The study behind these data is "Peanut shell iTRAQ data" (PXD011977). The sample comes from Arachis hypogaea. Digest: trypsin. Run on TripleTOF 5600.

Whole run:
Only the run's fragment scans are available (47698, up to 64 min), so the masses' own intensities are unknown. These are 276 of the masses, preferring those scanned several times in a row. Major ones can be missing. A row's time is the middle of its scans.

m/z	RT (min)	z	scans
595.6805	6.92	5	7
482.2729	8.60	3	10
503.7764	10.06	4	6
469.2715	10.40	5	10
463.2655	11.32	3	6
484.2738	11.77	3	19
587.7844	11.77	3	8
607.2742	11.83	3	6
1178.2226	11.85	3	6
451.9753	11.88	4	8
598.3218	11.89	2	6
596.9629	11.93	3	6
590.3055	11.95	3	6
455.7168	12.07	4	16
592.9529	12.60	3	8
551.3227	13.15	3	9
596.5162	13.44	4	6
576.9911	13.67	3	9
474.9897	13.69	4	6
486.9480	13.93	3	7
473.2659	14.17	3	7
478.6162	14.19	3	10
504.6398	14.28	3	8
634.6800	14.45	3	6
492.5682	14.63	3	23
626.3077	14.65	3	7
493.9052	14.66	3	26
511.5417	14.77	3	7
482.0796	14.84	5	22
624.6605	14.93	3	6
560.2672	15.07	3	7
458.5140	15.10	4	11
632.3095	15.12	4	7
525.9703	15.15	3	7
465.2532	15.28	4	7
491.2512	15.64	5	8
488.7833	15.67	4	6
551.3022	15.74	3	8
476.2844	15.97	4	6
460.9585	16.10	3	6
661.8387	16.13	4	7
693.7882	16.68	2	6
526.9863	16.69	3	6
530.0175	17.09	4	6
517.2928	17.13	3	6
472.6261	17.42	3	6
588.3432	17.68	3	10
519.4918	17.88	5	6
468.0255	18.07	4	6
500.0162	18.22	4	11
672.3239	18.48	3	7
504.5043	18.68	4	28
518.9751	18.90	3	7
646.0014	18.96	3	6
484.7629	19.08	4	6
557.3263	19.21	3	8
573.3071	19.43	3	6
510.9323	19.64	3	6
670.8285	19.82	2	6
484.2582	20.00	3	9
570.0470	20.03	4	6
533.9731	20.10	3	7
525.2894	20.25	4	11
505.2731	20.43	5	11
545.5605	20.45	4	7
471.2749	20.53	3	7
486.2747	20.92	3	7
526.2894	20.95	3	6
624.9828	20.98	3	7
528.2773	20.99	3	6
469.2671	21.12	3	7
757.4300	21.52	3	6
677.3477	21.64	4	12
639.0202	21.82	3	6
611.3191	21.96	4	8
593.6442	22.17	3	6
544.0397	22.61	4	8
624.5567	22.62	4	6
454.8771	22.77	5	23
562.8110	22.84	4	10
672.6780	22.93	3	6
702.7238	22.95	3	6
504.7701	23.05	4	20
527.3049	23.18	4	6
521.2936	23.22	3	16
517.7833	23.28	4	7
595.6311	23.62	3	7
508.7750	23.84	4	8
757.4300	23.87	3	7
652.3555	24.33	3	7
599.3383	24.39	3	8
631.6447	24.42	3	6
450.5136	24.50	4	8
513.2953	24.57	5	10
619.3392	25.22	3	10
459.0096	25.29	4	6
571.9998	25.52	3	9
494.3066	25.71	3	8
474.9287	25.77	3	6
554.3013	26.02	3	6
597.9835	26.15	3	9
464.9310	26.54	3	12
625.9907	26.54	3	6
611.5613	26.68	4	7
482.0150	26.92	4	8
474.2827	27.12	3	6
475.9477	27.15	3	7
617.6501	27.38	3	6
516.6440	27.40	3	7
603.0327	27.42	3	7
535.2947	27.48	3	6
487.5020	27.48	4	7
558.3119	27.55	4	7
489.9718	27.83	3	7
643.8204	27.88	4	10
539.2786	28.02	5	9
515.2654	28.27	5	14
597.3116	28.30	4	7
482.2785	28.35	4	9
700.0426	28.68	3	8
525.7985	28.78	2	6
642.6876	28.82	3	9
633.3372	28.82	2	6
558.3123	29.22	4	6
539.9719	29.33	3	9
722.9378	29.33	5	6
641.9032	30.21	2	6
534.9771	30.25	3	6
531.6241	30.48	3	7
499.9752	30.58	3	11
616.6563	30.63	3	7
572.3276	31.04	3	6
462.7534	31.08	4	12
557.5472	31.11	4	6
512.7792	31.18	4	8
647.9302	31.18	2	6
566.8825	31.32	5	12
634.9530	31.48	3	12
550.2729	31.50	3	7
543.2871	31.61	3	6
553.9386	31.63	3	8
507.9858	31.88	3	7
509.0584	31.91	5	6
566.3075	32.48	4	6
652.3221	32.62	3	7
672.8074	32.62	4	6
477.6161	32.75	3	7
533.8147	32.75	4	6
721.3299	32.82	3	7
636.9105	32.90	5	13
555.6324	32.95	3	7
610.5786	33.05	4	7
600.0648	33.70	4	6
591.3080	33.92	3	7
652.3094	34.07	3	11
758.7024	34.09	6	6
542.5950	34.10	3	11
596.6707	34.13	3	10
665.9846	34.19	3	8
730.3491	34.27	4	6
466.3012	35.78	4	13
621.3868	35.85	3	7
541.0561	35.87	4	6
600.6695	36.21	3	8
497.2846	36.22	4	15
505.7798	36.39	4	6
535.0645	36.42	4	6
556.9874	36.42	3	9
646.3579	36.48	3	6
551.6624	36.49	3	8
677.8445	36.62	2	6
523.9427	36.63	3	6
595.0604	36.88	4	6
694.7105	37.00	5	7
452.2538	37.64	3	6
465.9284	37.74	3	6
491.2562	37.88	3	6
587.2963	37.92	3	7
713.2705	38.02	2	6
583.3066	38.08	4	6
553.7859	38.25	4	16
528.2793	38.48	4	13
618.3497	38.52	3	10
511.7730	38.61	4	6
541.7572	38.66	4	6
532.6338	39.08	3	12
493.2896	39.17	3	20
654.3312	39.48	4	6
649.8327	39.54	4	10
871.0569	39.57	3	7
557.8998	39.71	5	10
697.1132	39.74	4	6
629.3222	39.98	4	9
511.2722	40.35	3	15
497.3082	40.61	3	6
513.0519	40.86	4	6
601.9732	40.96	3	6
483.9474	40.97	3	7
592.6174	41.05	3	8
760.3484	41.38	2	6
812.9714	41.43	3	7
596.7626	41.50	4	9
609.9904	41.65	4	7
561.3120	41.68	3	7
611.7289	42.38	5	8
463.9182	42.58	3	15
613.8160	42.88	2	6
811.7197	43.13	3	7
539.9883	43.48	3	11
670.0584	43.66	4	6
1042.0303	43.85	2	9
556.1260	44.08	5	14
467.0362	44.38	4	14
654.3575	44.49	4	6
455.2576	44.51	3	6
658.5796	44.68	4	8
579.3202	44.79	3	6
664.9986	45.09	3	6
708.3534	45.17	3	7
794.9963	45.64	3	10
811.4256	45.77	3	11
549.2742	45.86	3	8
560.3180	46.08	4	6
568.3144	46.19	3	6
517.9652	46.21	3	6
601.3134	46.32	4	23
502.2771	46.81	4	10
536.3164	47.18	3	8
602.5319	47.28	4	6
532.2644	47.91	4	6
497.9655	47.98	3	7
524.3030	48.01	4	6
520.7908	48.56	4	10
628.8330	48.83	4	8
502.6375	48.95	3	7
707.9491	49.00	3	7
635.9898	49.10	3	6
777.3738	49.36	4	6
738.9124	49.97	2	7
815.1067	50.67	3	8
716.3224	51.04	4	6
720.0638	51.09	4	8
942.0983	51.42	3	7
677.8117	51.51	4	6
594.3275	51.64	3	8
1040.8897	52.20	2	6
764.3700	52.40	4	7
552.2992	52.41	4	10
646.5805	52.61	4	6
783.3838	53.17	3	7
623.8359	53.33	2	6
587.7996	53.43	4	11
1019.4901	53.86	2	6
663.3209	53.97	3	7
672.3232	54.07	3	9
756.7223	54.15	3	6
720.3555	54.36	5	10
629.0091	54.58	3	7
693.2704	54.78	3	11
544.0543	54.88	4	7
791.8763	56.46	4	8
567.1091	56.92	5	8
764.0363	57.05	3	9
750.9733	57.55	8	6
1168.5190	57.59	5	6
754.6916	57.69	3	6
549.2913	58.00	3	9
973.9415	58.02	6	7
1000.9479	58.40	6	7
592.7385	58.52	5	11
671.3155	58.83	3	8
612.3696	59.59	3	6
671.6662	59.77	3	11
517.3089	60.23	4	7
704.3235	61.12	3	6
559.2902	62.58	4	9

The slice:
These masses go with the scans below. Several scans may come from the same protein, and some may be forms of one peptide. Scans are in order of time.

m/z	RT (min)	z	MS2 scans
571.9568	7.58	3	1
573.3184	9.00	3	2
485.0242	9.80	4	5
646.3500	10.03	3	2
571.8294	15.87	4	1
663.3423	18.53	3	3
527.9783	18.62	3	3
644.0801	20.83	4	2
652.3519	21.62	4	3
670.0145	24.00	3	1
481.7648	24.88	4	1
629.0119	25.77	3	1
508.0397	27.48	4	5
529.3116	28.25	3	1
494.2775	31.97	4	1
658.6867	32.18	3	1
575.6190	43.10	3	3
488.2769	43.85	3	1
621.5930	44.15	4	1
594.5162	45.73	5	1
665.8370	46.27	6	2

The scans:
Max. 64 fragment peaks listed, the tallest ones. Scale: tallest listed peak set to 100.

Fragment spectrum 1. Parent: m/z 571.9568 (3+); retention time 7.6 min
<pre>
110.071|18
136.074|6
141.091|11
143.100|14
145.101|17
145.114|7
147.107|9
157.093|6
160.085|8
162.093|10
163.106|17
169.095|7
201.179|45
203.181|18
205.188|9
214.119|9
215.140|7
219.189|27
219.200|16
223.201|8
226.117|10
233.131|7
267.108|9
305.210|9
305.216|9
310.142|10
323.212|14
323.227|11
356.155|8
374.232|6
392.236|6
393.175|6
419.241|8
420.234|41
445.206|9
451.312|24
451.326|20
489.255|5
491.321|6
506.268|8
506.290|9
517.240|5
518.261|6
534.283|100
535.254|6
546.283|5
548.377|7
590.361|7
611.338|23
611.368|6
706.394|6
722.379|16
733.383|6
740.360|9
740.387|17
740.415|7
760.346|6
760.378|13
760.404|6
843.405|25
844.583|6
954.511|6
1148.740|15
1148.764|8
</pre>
Fragment ions: [(451.312, "y1 +K[+304.2054]"), (611.338, "y2 +C[+57.0215]"), (740.387, "y3 +E"), (954.511, "y5 +TI"), (420.234, "b1 +[+304.2054]-D"), (534.283, "b2 +N"), (760.378, "b4 +PE"), (722.379, "y3-H2O"), (517.240, "b2-NH3"), (843.405, "b5-H2O"), (392.236, "a1"), (506.290, "a2"), (305.210, "intact tag")]
Top candidate: [+304.2054]-DNPETIEC[+57.0215]K[+304.2054]
Certainty: very strong, 99%
Also possible: nothing close
From: CP12 domain-containing protein (Ahy_A06g027114, A0A445CMN8)

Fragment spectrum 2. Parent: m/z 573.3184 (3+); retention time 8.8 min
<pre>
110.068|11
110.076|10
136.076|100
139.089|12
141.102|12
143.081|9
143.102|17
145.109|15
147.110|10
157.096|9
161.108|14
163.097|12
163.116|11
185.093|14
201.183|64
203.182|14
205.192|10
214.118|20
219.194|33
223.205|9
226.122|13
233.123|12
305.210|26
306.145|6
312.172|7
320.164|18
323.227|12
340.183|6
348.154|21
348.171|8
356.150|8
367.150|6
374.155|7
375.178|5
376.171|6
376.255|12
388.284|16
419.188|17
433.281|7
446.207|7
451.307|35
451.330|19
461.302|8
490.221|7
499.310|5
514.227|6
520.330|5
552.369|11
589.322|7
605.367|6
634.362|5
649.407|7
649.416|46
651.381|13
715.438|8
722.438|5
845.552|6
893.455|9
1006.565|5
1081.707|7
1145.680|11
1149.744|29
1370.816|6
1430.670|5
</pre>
Fragment ions: [(451.307, "y1 +K[+304.2054]"), (552.369, "y2 +T"), (649.416, "y3 +P"), (1081.707, "y4 +K[+304.2054]"), (1370.816, "y7 +AAM[+15.9949]"), (185.093, "b2 +[+42.0106]-AA"), (348.154, "b3 +Y"), (419.188, "b4 +A"), (490.221, "b5 +A"), (634.362, "b9++"), (157.096, "a2"), (320.164, "a3"), (306.145, "AYA internal"), (651.381, "AM[+15.9949]K[+304.2054] internal"), (136.076, "imm Y"), (305.210, "intact tag")]
Top candidate: [+42.0106]-AAYAAM[+15.9949]K[+304.2054]PTK[+304.2054]
Certainty: very strong, 99%
Also possible: nothing close
From: Small ribosomal subunit protein uS10 domain-containing protein (Ahy_A02g009160, A0A445EG00)

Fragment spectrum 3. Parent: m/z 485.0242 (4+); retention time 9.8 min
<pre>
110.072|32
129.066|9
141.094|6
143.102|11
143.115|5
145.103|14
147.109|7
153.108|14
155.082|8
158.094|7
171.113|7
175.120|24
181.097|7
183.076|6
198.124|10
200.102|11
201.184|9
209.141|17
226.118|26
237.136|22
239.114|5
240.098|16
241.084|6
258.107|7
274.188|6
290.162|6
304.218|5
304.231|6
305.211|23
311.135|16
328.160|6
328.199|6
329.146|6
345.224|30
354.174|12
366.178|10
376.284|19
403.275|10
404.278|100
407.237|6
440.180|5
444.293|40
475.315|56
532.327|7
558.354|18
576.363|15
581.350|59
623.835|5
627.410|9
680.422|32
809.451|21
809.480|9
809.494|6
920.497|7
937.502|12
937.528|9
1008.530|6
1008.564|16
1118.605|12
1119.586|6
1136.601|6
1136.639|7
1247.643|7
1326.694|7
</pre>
Fragment ions: [(175.120, "y1 +R"), (274.188, "y2 +V"), (345.224, "y3 +A"), (444.293, "y4 +V"), (581.350, "y5 +H"), (680.422, "y6 +V"), (809.451, "y7 +E"), (937.528, "y8 +Q"), (1008.564, "y9 +A"), (1136.601, "y10 +Q"), (404.278, "b1 +[+304.2054]-V"), (475.315, "b2 +A"), (576.363, "b3 +T"), (158.094, "y1-NH3"), (328.199, "y3-NH3"), (920.497, "y8-NH3"), (1118.605, "y10-H2O"), (1119.586, "y10-NH3"), (1247.643, "y11-NH3"), (623.835, "y11-H2O++"), (558.354, "b3-H2O"), (376.284, "a1"), (143.115, "VA-CO internal"), (171.113, "VA internal"), (198.124, "PQ-CO internal"), (200.102, "QA internal"), (209.141, "VH-CO internal"), (226.118, "PQ internal"), (237.136, "VH internal"), (240.098, "QE-H2O internal"), (258.107, "QE internal"), (311.135, "AQE-H2O internal"), (328.160, "QQA internal"), (329.146, "AQE internal"), (354.174, "PQQ internal"), (366.178, "EVH internal"), (407.237, "VHVA internal"), (110.072, "imm H"), (305.211, "intact tag")]
Top candidate: [+304.2054]-VATPQQAQEVHVAVR
Certainty: very strong, 99%
Also possible: nothing close
From: Triosephosphate isomerase (Ahy_B06g082725, A0A444YP41)

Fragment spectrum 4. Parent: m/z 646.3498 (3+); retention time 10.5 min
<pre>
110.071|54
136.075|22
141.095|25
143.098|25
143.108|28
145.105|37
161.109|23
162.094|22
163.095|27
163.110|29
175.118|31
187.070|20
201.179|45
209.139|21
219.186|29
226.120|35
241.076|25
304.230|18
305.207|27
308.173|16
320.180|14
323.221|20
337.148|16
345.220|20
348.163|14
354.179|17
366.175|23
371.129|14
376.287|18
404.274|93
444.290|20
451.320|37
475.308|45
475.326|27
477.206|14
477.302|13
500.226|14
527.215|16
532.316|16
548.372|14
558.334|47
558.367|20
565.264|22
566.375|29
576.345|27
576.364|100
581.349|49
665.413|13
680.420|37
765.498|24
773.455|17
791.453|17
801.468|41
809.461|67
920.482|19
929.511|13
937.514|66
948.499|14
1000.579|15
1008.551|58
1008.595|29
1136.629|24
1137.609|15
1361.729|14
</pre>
The same neutral mass as scan 3, at another charge. Recurring here: that scan's y1, y3, y4, y5, y6, y7, y8 and y9.
Fragment ions: [(175.118, "y1 +R"), (345.220, "y3 +AV"), (444.290, "y4 +V"), (581.349, "y5 +H"), (680.420, "y6 +V"), (809.461, "y7 +E"), (937.514, "y8 +Q"), (1008.551, "y9 +A"), (1136.629, "y10 +Q"), (1361.729, "y12 +PQ"), (404.274, "b1 +[+304.2054]-V"), (475.326, "b2 +A"), (576.364, "b3 +T"), (801.468, "b5 +PQ"), (929.511, "b6 +Q"), (1000.579, "b7 +A"), (791.453, "y7-H2O"), (920.482, "y8-NH3"), (558.367, "b3-H2O"), (376.287, "a1"), (548.372, "a3"), (226.120, "PQ internal"), (308.173, "HVA internal"), (348.163, "EVH-H2O internal"), (354.179, "PQQ internal"), (366.175, "EVH internal"), (110.071, "imm H"), (305.207, "intact tag")]
Top candidate: [+304.2054]-VATPQQAQEVHVAVR
Certainty: very strong, 99%
Also possible: nothing close
From: Triosephosphate isomerase (Ahy_B06g082725, A0A444YP41)

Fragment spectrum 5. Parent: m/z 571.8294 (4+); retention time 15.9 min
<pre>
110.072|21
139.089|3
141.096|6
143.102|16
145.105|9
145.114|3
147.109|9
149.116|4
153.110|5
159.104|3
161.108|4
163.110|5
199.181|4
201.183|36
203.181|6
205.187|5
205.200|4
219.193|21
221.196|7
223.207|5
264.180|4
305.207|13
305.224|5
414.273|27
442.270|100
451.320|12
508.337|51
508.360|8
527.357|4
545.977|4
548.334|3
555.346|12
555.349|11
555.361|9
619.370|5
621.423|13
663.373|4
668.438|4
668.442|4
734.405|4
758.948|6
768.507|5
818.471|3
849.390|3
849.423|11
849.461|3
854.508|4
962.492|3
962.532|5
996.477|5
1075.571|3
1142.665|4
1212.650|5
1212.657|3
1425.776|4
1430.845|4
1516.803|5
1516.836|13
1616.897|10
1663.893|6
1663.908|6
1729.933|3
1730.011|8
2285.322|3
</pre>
Fragment ions: [(451.320, "y1 +K[+304.2054]"), (508.337, "y2 +G"), (621.423, "y3 +I"), (768.507, "y4 +F"), (1430.845, "y7 +K[+304.2054]DD"), (1616.897, "y9 +GE"), (1730.011, "y10 +I"), (442.270, "b1 +[+304.2054]-H"), (555.361, "b2 +I"), (668.438, "b3 +I"), (854.508, "b5 +GE"), (1516.836, "b8 +K[+304.2054]DD"), (758.948, "b8++"), (1663.908, "b9 +F"), (414.273, "a1"), (527.357, "a2"), (1142.665, "p++"), (548.334, "K[+304.2054]D internal"), (619.370, "GEK[+304.2054] internal"), (734.405, "GEK[+304.2054]D internal"), (110.072, "imm H"), (305.207, "intact tag")]
Top candidate: [+304.2054]-HIIGEK[+304.2054]DDFIGK[+304.2054]
Certainty: very strong, 99%
Also possible: nothing close
From: Triosephosphate isomerase (Ahy_B06g082725, A0A444YP41)

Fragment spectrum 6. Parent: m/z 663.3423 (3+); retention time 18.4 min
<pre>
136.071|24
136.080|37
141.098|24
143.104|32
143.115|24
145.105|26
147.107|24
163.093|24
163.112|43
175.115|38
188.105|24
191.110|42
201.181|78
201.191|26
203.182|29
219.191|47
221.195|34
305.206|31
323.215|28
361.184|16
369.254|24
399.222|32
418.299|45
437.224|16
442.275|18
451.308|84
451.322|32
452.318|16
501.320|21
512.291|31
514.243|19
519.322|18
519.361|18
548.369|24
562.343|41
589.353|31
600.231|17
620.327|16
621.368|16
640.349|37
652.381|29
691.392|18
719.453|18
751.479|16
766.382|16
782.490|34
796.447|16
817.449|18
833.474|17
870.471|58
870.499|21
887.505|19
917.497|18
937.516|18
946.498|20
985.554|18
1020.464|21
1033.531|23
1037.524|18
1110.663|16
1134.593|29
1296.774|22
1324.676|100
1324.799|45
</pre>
Fragment ions: [(175.115, "y1 +R"), (399.222, "y3 +SH"), (512.291, "y4 +L"), (640.349, "y5 +Q"), (418.299, "b1 +[+304.2054]-L"), (519.361, "b2 +T"), (719.453, "b4 +IS"), (191.110, "y3-H2O++"), (501.320, "b2-H2O"), (305.206, "intact tag")]
Top candidate: [+304.2054]-LTISQASDEVQLSHR
Certainty: very strong, 99%
Also possible: nothing close
From: NAB domain-containing protein (Ahy_A03g012801, A0A445DUA0)

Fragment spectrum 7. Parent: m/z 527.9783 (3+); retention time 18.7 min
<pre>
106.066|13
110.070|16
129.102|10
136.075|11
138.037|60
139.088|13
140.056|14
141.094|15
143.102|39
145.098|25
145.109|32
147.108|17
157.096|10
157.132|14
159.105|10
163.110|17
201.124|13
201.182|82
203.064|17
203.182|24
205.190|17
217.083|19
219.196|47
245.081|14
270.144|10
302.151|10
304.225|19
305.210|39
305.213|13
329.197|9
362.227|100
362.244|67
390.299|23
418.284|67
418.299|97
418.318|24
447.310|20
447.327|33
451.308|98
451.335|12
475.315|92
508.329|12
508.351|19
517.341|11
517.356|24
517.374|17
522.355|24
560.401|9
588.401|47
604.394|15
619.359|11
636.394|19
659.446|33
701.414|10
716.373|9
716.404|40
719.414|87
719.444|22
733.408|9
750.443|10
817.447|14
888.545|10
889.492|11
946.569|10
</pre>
Fragment ions: [(451.308, "y1 +K[+304.2054]"), (522.355, "y2 +A"), (636.394, "y3 +N"), (750.443, "y4 +N"), (418.299, "b1 +[+304.2054]-L"), (517.374, "b2 +V"), (604.394, "b3 +S"), (719.414, "b4 +D"), (946.569, "b6 +LN"), (619.359, "y3-NH3"), (733.408, "y4-NH3"), (701.414, "b4-H2O"), (390.299, "a1"), (305.213, "intact tag")]
Top candidate: [+304.2054]-LVSDLNNAK[+304.2054]
Certainty: very strong, 99%
Also possible: nothing close
From: Triosephosphate isomerase (Ahy_B06g082725, A0A444YP41)

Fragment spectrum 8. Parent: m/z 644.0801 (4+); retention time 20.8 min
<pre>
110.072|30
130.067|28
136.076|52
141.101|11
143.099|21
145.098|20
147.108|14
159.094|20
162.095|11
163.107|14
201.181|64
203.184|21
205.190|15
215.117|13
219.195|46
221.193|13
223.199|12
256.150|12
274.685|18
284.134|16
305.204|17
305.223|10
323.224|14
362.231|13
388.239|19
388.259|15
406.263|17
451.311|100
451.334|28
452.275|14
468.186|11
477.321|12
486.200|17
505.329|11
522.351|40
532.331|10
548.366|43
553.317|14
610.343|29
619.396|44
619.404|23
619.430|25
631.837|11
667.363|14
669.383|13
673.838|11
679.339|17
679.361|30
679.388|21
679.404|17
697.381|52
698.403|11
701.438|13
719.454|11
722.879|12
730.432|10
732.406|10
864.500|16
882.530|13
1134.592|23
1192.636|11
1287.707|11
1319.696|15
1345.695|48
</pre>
Fragment ions: [(451.311, "y1 +K[+304.2054]"), (548.366, "y2 +P"), (274.685, "y2++"), (505.329, "b2 +[+304.2054]-SI"), (719.454, "b4 +LT"), (882.530, "b5 +Y"), (1134.592, "b7 +HD"), (631.837, "b9++ +GA"), (1192.636, "y8-H2O"), (701.438, "b4-H2O"), (864.500, "b5-H2O"), (1345.695, "b10-H2O"), (722.879, "b11-H2O++"), (477.321, "a2"), (110.072, "imm H"), (136.076, "imm Y")]
Top candidate: [+304.2054]-SILTYHDGATVYVDGEPK[+304.2054]
Certainty: strong, 90%
Also possible: nothing close
From: Uncharacterized protein (Ahy_B09g099268, A0A444XTH0)

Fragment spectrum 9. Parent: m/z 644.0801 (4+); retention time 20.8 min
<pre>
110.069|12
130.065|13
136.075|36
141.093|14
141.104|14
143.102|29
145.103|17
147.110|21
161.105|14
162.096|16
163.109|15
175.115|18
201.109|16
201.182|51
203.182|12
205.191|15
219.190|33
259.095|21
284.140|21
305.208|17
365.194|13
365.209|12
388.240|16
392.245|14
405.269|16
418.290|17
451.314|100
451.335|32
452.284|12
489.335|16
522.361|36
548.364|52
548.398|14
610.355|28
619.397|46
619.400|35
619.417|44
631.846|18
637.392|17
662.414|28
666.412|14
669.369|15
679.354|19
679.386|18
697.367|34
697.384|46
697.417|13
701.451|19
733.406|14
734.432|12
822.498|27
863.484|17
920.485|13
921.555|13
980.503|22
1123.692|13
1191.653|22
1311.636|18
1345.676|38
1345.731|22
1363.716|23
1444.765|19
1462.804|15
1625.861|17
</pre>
Same precursor as scan 8 and at about the same time. Shared peaks include scan 8's b9++, y1 and y2.
Fragment ions: [(451.314, "y1 +K[+304.2054]"), (548.364, "y2 +P"), (734.432, "y4 +GE"), (392.245, "b1 +[+304.2054]-S"), (1191.653, "b8"), (631.846, "b9++ +A"), (1363.716, "b10 +T"), (1462.804, "b11 +V"), (1625.861, "b12 +Y"), (920.485, "b14++ +VD"), (701.451, "b4-H2O"), (1345.731, "b10-H2O"), (1444.765, "b11-H2O"), (110.069, "imm H"), (136.075, "imm Y")]
Top candidate: [+304.2054]-SILTYHDGATVYVDGEPK[+304.2054]
Certainty: very strong, 99%
Also possible: nothing close
From: Uncharacterized protein (Ahy_B09g099268, A0A444XTH0)
Further peaks fit a co-eluting peptide: [+304.2054]-TFGSPWSDEPAK[+304.2054] (3+), giving y2 522.361, b3 610.355, y3 619.417, b4 697.384, y5 863.484, b9 1311.636

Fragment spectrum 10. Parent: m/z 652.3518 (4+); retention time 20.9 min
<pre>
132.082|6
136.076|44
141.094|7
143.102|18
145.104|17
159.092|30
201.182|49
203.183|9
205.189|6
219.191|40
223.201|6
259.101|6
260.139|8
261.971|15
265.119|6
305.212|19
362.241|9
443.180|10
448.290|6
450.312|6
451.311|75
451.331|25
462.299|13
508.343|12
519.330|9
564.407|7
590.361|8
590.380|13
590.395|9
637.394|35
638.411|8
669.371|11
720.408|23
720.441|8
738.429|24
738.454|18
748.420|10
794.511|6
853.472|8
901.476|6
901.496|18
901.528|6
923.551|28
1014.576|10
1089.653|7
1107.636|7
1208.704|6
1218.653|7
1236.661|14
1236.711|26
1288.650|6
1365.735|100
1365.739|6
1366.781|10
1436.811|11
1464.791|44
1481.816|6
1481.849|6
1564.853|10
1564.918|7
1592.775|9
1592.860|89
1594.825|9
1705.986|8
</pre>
Fragment ions: [(451.311, "y1 +K[+304.2054]"), (637.394, "y2 +W"), (738.454, "y3 +T"), (901.496, "y4 +Y"), (1014.576, "y5 +I"), (362.241, "b1 +[+304.2054]-G"), (794.511, "b2 +K[+304.2054]"), (923.551, "b3 +E"), (462.299, "b3++"), (1107.636, "b5 +PS"), (1236.711, "b6 +E"), (1365.739, "b7 +E"), (1464.791, "b8 +V"), (1592.860, "b9 +Q"), (1705.986, "b10 +I"), (853.472, "b10++"), (720.441, "y3-H2O"), (1481.816, "y9-H2O"), (1089.653, "b5-H2O"), (1218.653, "b6-H2O"), (1208.704, "a6"), (1436.811, "a8"), (1564.853, "a9"), (265.119, "YT internal"), (136.076, "imm Y"), (159.092, "imm W"), (305.212, "intact tag")]
Top candidate: [+304.2054]-GK[+304.2054]EPSEEVQIYTWK[+304.2054]
Certainty: very strong, 99%
Also possible: nothing close
From: 18 kDa Sin3-associated polypeptide (Ahy_A02g005260, A0A445E6G7)

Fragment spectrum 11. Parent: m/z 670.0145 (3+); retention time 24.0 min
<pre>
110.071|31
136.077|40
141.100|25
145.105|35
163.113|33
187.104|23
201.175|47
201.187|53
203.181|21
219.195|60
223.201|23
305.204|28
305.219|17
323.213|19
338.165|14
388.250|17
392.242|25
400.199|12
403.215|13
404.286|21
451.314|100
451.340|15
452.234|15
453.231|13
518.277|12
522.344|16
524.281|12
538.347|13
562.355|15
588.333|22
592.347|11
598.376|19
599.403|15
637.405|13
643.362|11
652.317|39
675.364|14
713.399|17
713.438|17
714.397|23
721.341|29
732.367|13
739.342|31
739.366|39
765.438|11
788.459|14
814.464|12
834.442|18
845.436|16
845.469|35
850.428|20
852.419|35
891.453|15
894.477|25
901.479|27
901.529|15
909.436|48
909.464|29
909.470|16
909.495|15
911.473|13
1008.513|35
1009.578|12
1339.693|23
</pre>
Fragment ions: [(451.314, "y1 +K[+304.2054]"), (598.376, "y2 +F"), (713.399, "y3 +D"), (814.464, "y4 +T"), (901.479, "y5 +S"), (452.234, "b1 +[+304.2054]-M[+15.9949]"), (652.317, "b3 +AE"), (739.366, "b4 +S"), (852.419, "b5 +L"), (909.464, "b6 +G"), (1008.513, "b7 +V"), (1339.693, "y10-NH3"), (721.341, "b4-H2O"), (834.442, "b5-H2O"), (891.453, "b6-H2O"), (305.204, "intact tag")]
Top candidate: [+304.2054]-M[+15.9949]AESLGVVSTDFK[+304.2054]
Certainty: very strong, 99%
Also possible: nothing close
From: 2-oxoglutarate-dependent dioxygenase DAO (Ahy_A02g007594, A0A445ECP4)

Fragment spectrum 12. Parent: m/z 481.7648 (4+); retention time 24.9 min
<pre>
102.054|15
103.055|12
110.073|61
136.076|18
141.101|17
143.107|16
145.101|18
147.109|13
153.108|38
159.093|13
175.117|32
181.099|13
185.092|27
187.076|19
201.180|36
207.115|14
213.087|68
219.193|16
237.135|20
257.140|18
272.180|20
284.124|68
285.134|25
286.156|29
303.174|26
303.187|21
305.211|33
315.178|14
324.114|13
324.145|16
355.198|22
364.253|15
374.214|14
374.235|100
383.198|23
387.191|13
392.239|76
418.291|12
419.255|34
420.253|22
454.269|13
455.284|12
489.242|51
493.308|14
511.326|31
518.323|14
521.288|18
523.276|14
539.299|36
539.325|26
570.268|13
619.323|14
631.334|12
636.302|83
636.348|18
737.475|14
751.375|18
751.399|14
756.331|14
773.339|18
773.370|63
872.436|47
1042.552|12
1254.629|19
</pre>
Fragment ions: [(175.117, "y1 +R"), (523.276, "y4 +NHP"), (636.348, "y5 +L"), (751.375, "y6 +D"), (418.291, "b1 +[+304.2054]-I"), (619.323, "y5-NH3"), (102.054, "imm E"), (110.073, "imm H"), (305.211, "intact tag")]
Top candidate: [+304.2054]-IDTPTELVDLNHPR
Certainty: strong, 90%
Also possible: nothing close
From: 2-oxoglutarate-dependent dioxygenase DAO (Ahy_A02g007594, A0A445ECP4)
Further peaks fit a co-eluting peptide: [+304.2054]-SFEPDAVVHFGEQR (4+), giving y2 303.174, y4 489.242, y5 636.302, y6 773.370, y7 872.436

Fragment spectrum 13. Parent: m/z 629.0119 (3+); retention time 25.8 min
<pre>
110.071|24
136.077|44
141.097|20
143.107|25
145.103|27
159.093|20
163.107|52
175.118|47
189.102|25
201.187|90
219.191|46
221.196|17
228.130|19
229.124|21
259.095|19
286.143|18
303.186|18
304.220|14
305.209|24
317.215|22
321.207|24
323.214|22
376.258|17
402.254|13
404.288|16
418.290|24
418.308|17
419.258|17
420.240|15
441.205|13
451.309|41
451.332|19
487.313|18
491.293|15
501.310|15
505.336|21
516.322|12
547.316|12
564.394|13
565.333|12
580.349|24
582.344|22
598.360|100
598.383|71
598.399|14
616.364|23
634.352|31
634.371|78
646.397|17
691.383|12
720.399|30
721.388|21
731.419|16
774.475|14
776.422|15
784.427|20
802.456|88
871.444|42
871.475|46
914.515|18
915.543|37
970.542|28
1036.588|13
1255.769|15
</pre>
Fragment ions: [(175.118, "y1 +R"), (303.186, "y2 +Q"), (402.254, "y3 +V"), (501.310, "y4 +V"), (598.360, "y5 +P"), (784.427, "y7 +AD"), (871.475, "y8 +S"), (970.542, "y9 +V"), (418.290, "b1 +[+304.2054]-L"), (505.336, "b2 +S"), (634.371, "b3 +E"), (731.419, "b4 +P"), (802.456, "b5 +A"), (915.543, "b6 +L"), (286.143, "y2-NH3"), (487.313, "b2-H2O"), (616.364, "b3-H2O"), (774.475, "a5"), (305.209, "intact tag")]
Top candidate: [+304.2054]-LSEPALVSADPVVQR
Certainty: very strong, 99%
Also possible: nothing close
From: Beta-galactosidase (Ahy_B09g095193, A0A444XD66)

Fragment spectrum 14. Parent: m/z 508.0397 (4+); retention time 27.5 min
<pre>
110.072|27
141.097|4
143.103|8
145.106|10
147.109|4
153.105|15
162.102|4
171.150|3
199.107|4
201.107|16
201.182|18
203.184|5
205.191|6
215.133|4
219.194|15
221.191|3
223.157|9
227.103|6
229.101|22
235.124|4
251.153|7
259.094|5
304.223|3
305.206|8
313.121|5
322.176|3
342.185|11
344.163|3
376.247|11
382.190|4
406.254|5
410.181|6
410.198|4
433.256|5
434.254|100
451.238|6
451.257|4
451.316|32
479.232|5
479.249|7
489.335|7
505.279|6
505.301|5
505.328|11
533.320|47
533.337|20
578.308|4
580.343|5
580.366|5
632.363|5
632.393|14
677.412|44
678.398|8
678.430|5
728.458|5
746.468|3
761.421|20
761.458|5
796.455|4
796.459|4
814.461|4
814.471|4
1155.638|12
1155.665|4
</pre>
Fragment ions: [(451.316, "y1 +K[+304.2054]"), (580.366, "y2 +E"), (677.412, "y3 +P"), (814.471, "y4 +H"), (1155.638, "y7 +PML"), (434.254, "b1 +[+304.2054]-E"), (533.320, "b2 +V"), (632.393, "b3 +V"), (761.421, "b4 +E"), (796.459, "y4-H2O"), (406.254, "a1"), (505.328, "a2"), (199.107, "PE-CO internal"), (201.107, "PM-CO internal"), (223.157, "LH-CO internal"), (227.103, "PE internal"), (229.101, "PM internal"), (251.153, "LH internal"), (342.185, "LPM internal"), (382.190, "MLH internal"), (479.249, "PMLH internal"), (110.072, "imm H")]
Top candidate: [+304.2054]-EVVELPMLHPEK[+304.2054]
Certainty: very strong, 99%
Also possible: nothing close
From: AAA+ ATPase domain-containing protein (Ahy_B02g057759, A0A445ACR5)

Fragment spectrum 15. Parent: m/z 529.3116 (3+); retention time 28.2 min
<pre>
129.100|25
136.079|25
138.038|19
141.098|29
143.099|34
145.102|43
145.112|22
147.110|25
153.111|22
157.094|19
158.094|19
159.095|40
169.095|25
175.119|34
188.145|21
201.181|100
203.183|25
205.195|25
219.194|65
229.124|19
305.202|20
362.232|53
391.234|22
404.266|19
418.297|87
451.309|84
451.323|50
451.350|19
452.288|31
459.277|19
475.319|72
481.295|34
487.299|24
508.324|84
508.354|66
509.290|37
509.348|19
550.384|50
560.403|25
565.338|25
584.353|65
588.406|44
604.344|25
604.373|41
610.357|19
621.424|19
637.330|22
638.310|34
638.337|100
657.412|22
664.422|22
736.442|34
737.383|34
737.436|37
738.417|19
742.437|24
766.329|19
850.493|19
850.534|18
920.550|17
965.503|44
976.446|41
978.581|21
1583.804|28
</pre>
Fragment ions: [(451.323, "y1 +K[+304.2054]"), (550.384, "y2 +V"), (621.424, "y3 +A"), (736.442, "y4 +D"), (362.232, "b1 +[+304.2054]-G"), (509.290, "b2 +F"), (638.337, "b3 +E"), (737.436, "b4 +V"), (850.493, "b5 +I"), (965.503, "b6 +D"), (604.373, "y3-NH3"), (604.344, "y8-NH3++"), (481.295, "a2"), (610.357, "a3")]
Top candidate: [+304.2054]-GFEVIDAVK[+304.2054]
Certainty: very strong, 99%
Also possible: nothing close
From: Peroxidase (Ahy_A07g031771, A0A445C521)

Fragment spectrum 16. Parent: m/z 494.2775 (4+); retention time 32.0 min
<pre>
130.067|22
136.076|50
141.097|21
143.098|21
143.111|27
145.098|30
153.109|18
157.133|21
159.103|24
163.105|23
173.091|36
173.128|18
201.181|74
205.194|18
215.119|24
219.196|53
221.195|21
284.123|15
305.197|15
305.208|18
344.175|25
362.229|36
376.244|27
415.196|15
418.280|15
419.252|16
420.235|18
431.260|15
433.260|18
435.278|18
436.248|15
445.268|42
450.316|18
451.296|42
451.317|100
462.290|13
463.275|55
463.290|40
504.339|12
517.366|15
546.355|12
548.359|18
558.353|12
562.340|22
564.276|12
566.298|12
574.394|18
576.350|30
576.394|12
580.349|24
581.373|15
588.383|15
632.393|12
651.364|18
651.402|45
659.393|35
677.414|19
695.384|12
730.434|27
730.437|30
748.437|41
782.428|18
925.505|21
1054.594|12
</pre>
Fragment ions: [(451.317, "y1 +K[+304.2054]"), (580.349, "y2 +E"), (651.402, "y3 +A"), (782.428, "y4 +M"), (362.229, "b1 +[+304.2054]-G"), (463.275, "b2 +T"), (576.350, "b3 +I"), (677.414, "b4 +T"), (748.437, "b5 +A"), (562.340, "y2-H2O"), (445.268, "b2-H2O"), (558.353, "b3-H2O"), (659.393, "b4-H2O"), (730.437, "b5-H2O"), (435.278, "a2"), (548.359, "a3"), (344.175, "LET internal"), (305.208, "intact tag")]
Top candidate: [+304.2054]-GTITALETTMAEK[+304.2054]
Certainty: very strong, 99%
Also possible: nothing close
From: NAB domain-containing protein (Ahy_A03g012801, A0A445DUA0)

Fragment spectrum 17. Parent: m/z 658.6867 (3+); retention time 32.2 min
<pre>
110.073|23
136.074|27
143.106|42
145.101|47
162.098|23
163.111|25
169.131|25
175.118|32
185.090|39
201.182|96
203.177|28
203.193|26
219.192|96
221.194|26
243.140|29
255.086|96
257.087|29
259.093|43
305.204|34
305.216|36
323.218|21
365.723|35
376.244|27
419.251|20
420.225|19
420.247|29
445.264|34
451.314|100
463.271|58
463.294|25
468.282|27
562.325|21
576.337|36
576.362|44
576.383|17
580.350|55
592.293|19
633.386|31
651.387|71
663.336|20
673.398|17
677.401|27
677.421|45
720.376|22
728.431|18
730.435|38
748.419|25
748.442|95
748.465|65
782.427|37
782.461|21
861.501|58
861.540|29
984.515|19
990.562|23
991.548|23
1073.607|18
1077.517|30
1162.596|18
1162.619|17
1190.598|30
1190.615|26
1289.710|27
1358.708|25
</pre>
The same neutral mass as scan 16, at another charge and at about the same time. Recurring here: scan 16's b2, b3, b4, b5, y1, y2, y3 and y4.
Fragment ions: [(451.314, "y1 +K[+304.2054]"), (580.350, "y2 +E"), (651.387, "y3 +A"), (782.427, "y4 +M"), (984.515, "y6 +TT"), (463.271, "b2 +[+304.2054]-GT"), (576.362, "b3 +I"), (677.401, "b4 +T"), (748.442, "b5 +A"), (861.540, "b6 +L"), (990.562, "b7 +E"), (633.386, "y3-H2O"), (445.264, "b2-H2O"), (730.435, "b5-H2O"), (1073.607, "b8-H2O"), (305.204, "intact tag")]
Top candidate: [+304.2054]-GTITALETTMAEK[+304.2054]
Certainty: very strong, 99%
Also possible: nothing close
From: NAB domain-containing protein (Ahy_A03g012801, A0A445DUA0)

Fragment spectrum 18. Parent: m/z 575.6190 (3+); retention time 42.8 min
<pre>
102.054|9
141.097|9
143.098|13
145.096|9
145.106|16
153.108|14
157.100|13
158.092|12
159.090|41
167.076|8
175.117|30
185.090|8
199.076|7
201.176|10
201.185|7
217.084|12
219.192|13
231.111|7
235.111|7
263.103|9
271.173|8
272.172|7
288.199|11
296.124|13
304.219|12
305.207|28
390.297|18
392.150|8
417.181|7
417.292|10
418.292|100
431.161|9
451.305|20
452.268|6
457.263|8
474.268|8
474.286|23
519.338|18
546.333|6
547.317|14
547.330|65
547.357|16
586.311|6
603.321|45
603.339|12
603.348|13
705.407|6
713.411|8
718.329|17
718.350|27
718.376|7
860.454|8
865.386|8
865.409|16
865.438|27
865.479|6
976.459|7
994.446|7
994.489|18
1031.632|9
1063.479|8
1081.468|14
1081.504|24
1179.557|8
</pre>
Fragment ions: [(175.117, "y1 +R"), (288.199, "y2 +I"), (474.286, "y3 +W"), (603.321, "y4 +E"), (718.350, "y5 +D"), (865.409, "y6 +F"), (994.446, "y7 +E"), (1081.504, "y8 +S"), (418.292, "b1 +[+304.2054]-L"), (547.330, "b2 +E"), (860.454, "b5 +PSE"), (158.092, "y1-NH3"), (271.173, "y2-NH3"), (457.263, "y3-NH3"), (976.459, "y7-H2O"), (1063.479, "y8-H2O"), (713.411, "b4-H2O"), (390.297, "a1"), (519.338, "a2"), (185.090, "PS internal"), (217.084, "SE internal"), (263.103, "FD internal"), (102.054, "imm E"), (159.090, "imm W"), (305.207, "intact tag")]
Top candidate: [+304.2054]-LEPSEFDEWIR
Certainty: very strong, 99%
Also possible: nothing close
From: EF-hand domain-containing protein (Ahy_A05g025851, A0A444Z8W2)

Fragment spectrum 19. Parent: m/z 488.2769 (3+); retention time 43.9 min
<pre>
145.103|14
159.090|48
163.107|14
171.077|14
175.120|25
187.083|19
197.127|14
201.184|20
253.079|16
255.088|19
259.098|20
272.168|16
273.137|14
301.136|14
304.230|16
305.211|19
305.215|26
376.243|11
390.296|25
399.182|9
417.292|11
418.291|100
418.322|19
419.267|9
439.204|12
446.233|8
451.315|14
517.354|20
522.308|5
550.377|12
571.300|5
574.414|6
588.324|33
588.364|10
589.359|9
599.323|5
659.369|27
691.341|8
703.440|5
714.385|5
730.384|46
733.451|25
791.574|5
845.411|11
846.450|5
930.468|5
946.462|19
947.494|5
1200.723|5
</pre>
Fragment ions: [(175.120, "y1 +R"), (588.324, "y4 +NWL"), (659.369, "y5 +A"), (730.384, "y6 +A"), (845.411, "y7 +D"), (946.462, "y8 +T"), (418.291, "b1 +[+304.2054]-L"), (517.354, "b2 +V"), (733.451, "b4 +TD"), (571.300, "y4-NH3"), (390.296, "a1"), (159.090, "imm W"), (305.211, "intact tag")]
Top candidate: [+304.2054]-LVTDAANWLR
Certainty: very strong, 99%
Also possible: nothing close
From: Uncharacterized protein (Ahy_B03g063303, A0A444ZX98)

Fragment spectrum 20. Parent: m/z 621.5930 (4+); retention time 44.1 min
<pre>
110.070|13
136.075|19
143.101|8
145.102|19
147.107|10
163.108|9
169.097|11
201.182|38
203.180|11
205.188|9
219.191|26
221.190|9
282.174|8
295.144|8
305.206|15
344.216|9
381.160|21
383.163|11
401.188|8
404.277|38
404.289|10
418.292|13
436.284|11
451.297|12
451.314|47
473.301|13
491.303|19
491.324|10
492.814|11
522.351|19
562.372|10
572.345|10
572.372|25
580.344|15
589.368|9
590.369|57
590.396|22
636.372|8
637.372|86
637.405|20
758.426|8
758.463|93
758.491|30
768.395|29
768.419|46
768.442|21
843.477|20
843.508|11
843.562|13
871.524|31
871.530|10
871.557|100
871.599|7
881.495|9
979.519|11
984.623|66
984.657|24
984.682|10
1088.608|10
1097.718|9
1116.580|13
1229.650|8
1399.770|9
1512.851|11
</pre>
Fragment ions: [(451.314, "y1 +K[+304.2054]"), (522.351, "y2 +A"), (418.292, "b1 +[+304.2054]-I"), (979.519, "b6"), (1116.580, "b7 +H"), (1229.650, "b8 +L"), (1399.770, "b10 +IG"), (1512.851, "b11 +L"), (110.070, "imm H"), (136.075, "imm Y"), (305.206, "intact tag")]
Top candidate: [+304.2054]-IFLEDGHLIGLAQSYAK[+304.2054]
Certainty: strong, 90%
Also possible: nothing close
From: Aspartate aminotransferase (Ahy_B03g066626, A0A445A4K0)
Further peaks fit a co-eluting peptide: [+304.2054]-VSVPALLIMGEK[+304.2054] (3+), giving b2 491.303, y2 580.344, b3 590.369, y3 637.372, b5 758.463, y4 768.419, y5 881.495, b7 984.623, b8 1097.718

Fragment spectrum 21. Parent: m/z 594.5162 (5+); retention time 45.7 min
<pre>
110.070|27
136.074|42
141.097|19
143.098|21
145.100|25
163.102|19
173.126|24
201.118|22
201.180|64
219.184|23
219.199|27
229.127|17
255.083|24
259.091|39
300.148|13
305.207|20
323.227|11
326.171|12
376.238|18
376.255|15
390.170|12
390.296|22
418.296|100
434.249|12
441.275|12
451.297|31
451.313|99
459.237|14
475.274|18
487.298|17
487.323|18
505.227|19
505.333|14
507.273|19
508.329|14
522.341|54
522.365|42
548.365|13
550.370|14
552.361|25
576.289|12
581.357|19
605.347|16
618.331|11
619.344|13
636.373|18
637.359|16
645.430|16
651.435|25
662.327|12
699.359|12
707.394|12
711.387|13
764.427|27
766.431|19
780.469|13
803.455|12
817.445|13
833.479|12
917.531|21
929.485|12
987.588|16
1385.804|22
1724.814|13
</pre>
Fragment ions: [(451.313, "y1 +K[+304.2054]"), (552.361, "y2 +T"), (651.435, "y3 +V"), (780.469, "y4 +E"), (917.531, "y5 +H"), (1385.804, "y10"), (803.455, "y12++ +GY"), (418.296, "b1 +[+304.2054]-I"), (505.333, "b2 +S"), (636.373, "b3 +M"), (707.394, "b4 +A"), (764.427, "b5 +G"), (766.431, "y11-NH3++"), (929.485, "y15-H2O++"), (487.323, "b2-H2O"), (390.296, "a1"), (110.070, "imm H"), (136.074, "imm Y"), (305.207, "intact tag")]
Top candidate: [+304.2054]-ISMAGLNTGNVGYVANAIHEVTK[+304.2054] selected as M+1
Certainty: weak, 55%
Also possible: [+304.2054]-ISMAGLN[+0.9840]TGNVGYVANAIHEVTK[+304.2054] [very weak, 30%]; [+304.2054]-ISMAGLNTGN[+0.9840]VGYVANAIHEVTK[+304.2054] [very weak, 15%]
From: Aspartate aminotransferase (Ahy_B03g066626, A0A445A4K0)

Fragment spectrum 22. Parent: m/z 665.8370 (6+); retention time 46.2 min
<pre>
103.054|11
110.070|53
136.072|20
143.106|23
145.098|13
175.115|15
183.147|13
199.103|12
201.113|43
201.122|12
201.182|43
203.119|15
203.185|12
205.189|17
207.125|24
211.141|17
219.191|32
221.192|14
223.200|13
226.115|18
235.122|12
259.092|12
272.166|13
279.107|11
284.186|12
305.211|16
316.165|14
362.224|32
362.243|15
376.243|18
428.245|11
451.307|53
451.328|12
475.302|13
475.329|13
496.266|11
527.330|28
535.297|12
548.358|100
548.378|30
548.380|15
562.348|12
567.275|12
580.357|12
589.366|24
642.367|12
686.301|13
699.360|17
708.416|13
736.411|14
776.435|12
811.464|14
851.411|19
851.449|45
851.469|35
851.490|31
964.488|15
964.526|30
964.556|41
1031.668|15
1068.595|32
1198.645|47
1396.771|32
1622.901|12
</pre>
Fragment ions: [(451.328, "y1 +K[+304.2054]"), (548.378, "y2 +P"), (642.367, "y9++"), (362.243, "b1 +[+304.2054]-G"), (475.329, "b2 +I"), (589.366, "b3 +N"), (736.411, "b4 +F"), (851.449, "b5 +D"), (964.526, "b6 +L"), (1198.645, "b8 +PH"), (1396.771, "b10 +VV"), (776.435, "b12-NH3++"), (1622.901, "b13-NH3"), (811.464, "b13-H2O++"), (272.166, "VAT internal"), (110.070, "imm H"), (305.211, "intact tag")]
Top candidate: [+304.2054]-GINFDLPHVVATAPQYDGITHVGGDMFVSVPK[+304.2054]
Certainty: strong, 90%
Also possible: nothing close
From: O-methyltransferase domain-containing protein (Ahy_B08g093550, A0A444Y6D7)

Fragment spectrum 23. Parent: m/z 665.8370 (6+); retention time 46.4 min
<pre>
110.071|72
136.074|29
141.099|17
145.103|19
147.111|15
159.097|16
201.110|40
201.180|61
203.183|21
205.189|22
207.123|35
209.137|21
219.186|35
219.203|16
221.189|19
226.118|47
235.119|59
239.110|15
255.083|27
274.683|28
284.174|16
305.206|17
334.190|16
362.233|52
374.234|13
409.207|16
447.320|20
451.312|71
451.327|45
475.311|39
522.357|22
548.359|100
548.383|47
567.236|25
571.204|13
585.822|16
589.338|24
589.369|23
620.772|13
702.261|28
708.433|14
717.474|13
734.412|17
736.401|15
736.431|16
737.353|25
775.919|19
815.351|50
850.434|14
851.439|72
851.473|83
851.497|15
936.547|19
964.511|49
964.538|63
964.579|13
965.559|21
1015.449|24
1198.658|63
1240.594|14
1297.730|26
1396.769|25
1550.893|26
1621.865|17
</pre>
Same precursor as scan 22 and at about the same time. Recurring here: that scan's b1, b3, b6, b8, b10 and y2.
Fragment ions: [(451.312, "y1 +K[+304.2054]"), (548.383, "y2 +P"), (274.683, "y2++"), (362.233, "b1 +[+304.2054]-G"), (475.311, "b2 +I"), (589.369, "b3 +N"), (736.431, "b4 +F"), (851.473, "b5 +D"), (964.538, "b6 +L"), (1198.658, "b8 +PH"), (1297.730, "b9 +V"), (1396.769, "b10 +V"), (734.412, "b11++ +A"), (1550.893, "b12-H2O"), (775.919, "b12-H2O++"), (1621.865, "b13-H2O"), (447.320, "a2"), (708.433, "a4"), (936.547, "a6"), (334.190, "PHV internal"), (110.071, "imm H"), (136.074, "imm Y")]
Top candidate: [+304.2054]-GINFDLPHVVATAPQYDGITHVGGDMFVSVPK[+304.2054]
Certainty: strong, 90%
Also possible: nothing close
From: O-methyltransferase domain-containing protein (Ahy_B08g093550, A0A444Y6D7)

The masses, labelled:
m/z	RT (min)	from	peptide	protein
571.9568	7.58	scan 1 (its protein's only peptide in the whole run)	[+304.2054]-DNPETIEC[+57.0215]K[+304.2054]	CP12 domain-containing protein (A0A445CMN8) (rests on one peptide)
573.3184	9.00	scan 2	[+42.0106]-AAYAAM[+15.9949]K[+304.2054]PTK[+304.2054]	Small ribosomal subunit protein uS10 domain-containing protein (A0A445EG00)
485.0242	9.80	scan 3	[+304.2054]-VATPQQAQEVHVAVR	Triosephosphate isomerase (A0A444YP41)
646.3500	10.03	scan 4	[+304.2054]-VATPQQAQEVHVAVR	Triosephosphate isomerase (A0A444YP41)
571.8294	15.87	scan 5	[+304.2054]-HIIGEK[+304.2054]DDFIGK[+304.2054]	Triosephosphate isomerase (A0A444YP41)
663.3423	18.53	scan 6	[+304.2054]-LTISQASDEVQLSHR	NAB domain-containing protein (A0A445DUA0)
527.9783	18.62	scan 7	[+304.2054]-LVSDLNNAK[+304.2054]	Triosephosphate isomerase (A0A444YP41)
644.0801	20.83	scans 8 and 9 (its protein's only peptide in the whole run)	[+304.2054]-SILTYHDGATVYVDGEPK[+304.2054]	Uncharacterized protein (A0A444XTH0) (rests on one peptide)
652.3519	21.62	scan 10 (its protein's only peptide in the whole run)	[+304.2054]-GK[+304.2054]EPSEEVQIYTWK[+304.2054]	18 kDa Sin3-associated polypeptide (A0A445E6G7) (rests on one peptide)
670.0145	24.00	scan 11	[+304.2054]-M[+15.9949]AESLGVVSTDFK[+304.2054]	2-oxoglutarate-dependent dioxygenase DAO (A0A445ECP4)
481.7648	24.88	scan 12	[+304.2054]-IDTPTELVDLNHPR	2-oxoglutarate-dependent dioxygenase DAO (A0A445ECP4)
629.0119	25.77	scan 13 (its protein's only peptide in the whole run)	[+304.2054]-LSEPALVSADPVVQR	Beta-galactosidase (A0A444XD66) (rests on one peptide)
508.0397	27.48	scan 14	[+304.2054]-EVVELPMLHPEK[+304.2054]	AAA+ ATPase domain-containing protein (A0A445ACR5)
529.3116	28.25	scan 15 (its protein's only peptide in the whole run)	[+304.2054]-GFEVIDAVK[+304.2054]	Peroxidase (A0A445C521) (rests on one peptide)
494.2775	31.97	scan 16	[+304.2054]-GTITALETTMAEK[+304.2054]	NAB domain-containing protein (A0A445DUA0)
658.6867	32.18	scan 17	[+304.2054]-GTITALETTMAEK[+304.2054]	NAB domain-containing protein (A0A445DUA0)
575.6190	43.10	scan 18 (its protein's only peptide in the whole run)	[+304.2054]-LEPSEFDEWIR	EF-hand domain-containing protein (A0A444Z8W2) (rests on one peptide)
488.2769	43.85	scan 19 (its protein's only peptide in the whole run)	[+304.2054]-LVTDAANWLR	Uncharacterized protein (A0A444ZX98) (rests on one peptide)
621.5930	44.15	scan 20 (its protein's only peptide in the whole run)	[+304.2054]-IFLEDGHLIGLAQSYAK[+304.2054]	Aspartate aminotransferase (A0A445A4K0) (rests on one peptide)
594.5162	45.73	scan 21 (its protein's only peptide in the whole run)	[+304.2054]-ISMAGLNTGNVGYVANAIHEVTK[+304.2054] selected as M+1 (uncertain)	Aspartate aminotransferase (A0A445A4K0) (rests on one peptide)
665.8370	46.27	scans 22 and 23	[+304.2054]-GINFDLPHVVATAPQYDGITHVGGDMFVSVPK[+304.2054]	O-methyltransferase domain-containing protein (A0A444Y6D7)

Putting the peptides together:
- Scans 3, 4, 5 and 7: 3 peptides of Triosephosphate isomerase (Ahy_B06g082725, A0A444YP41). These scans cover residues 86-94, 162-173 and 256-270 of its 336 residues.
- Scans 6, 16 and 17: 2 peptides of NAB domain-containing protein (Ahy_A03g012801, A0A445DUA0). These scans cover residues 488-502 and 875-887 of its 1275 residues.
- Scans 11 and 12: 2 peptides of 2-oxoglutarate-dependent dioxygenase DAO (Ahy_A02g007594, A0A445ECP4). These scans cover residues 150-162 and 271-284 of its 315 residues.
- Scans 20 and 21: 2 peptides of Aspartate aminotransferase (Ahy_B03g066626, A0A445A4K0). These scans cover residues 256-272 and 401-423 of its 425 residues.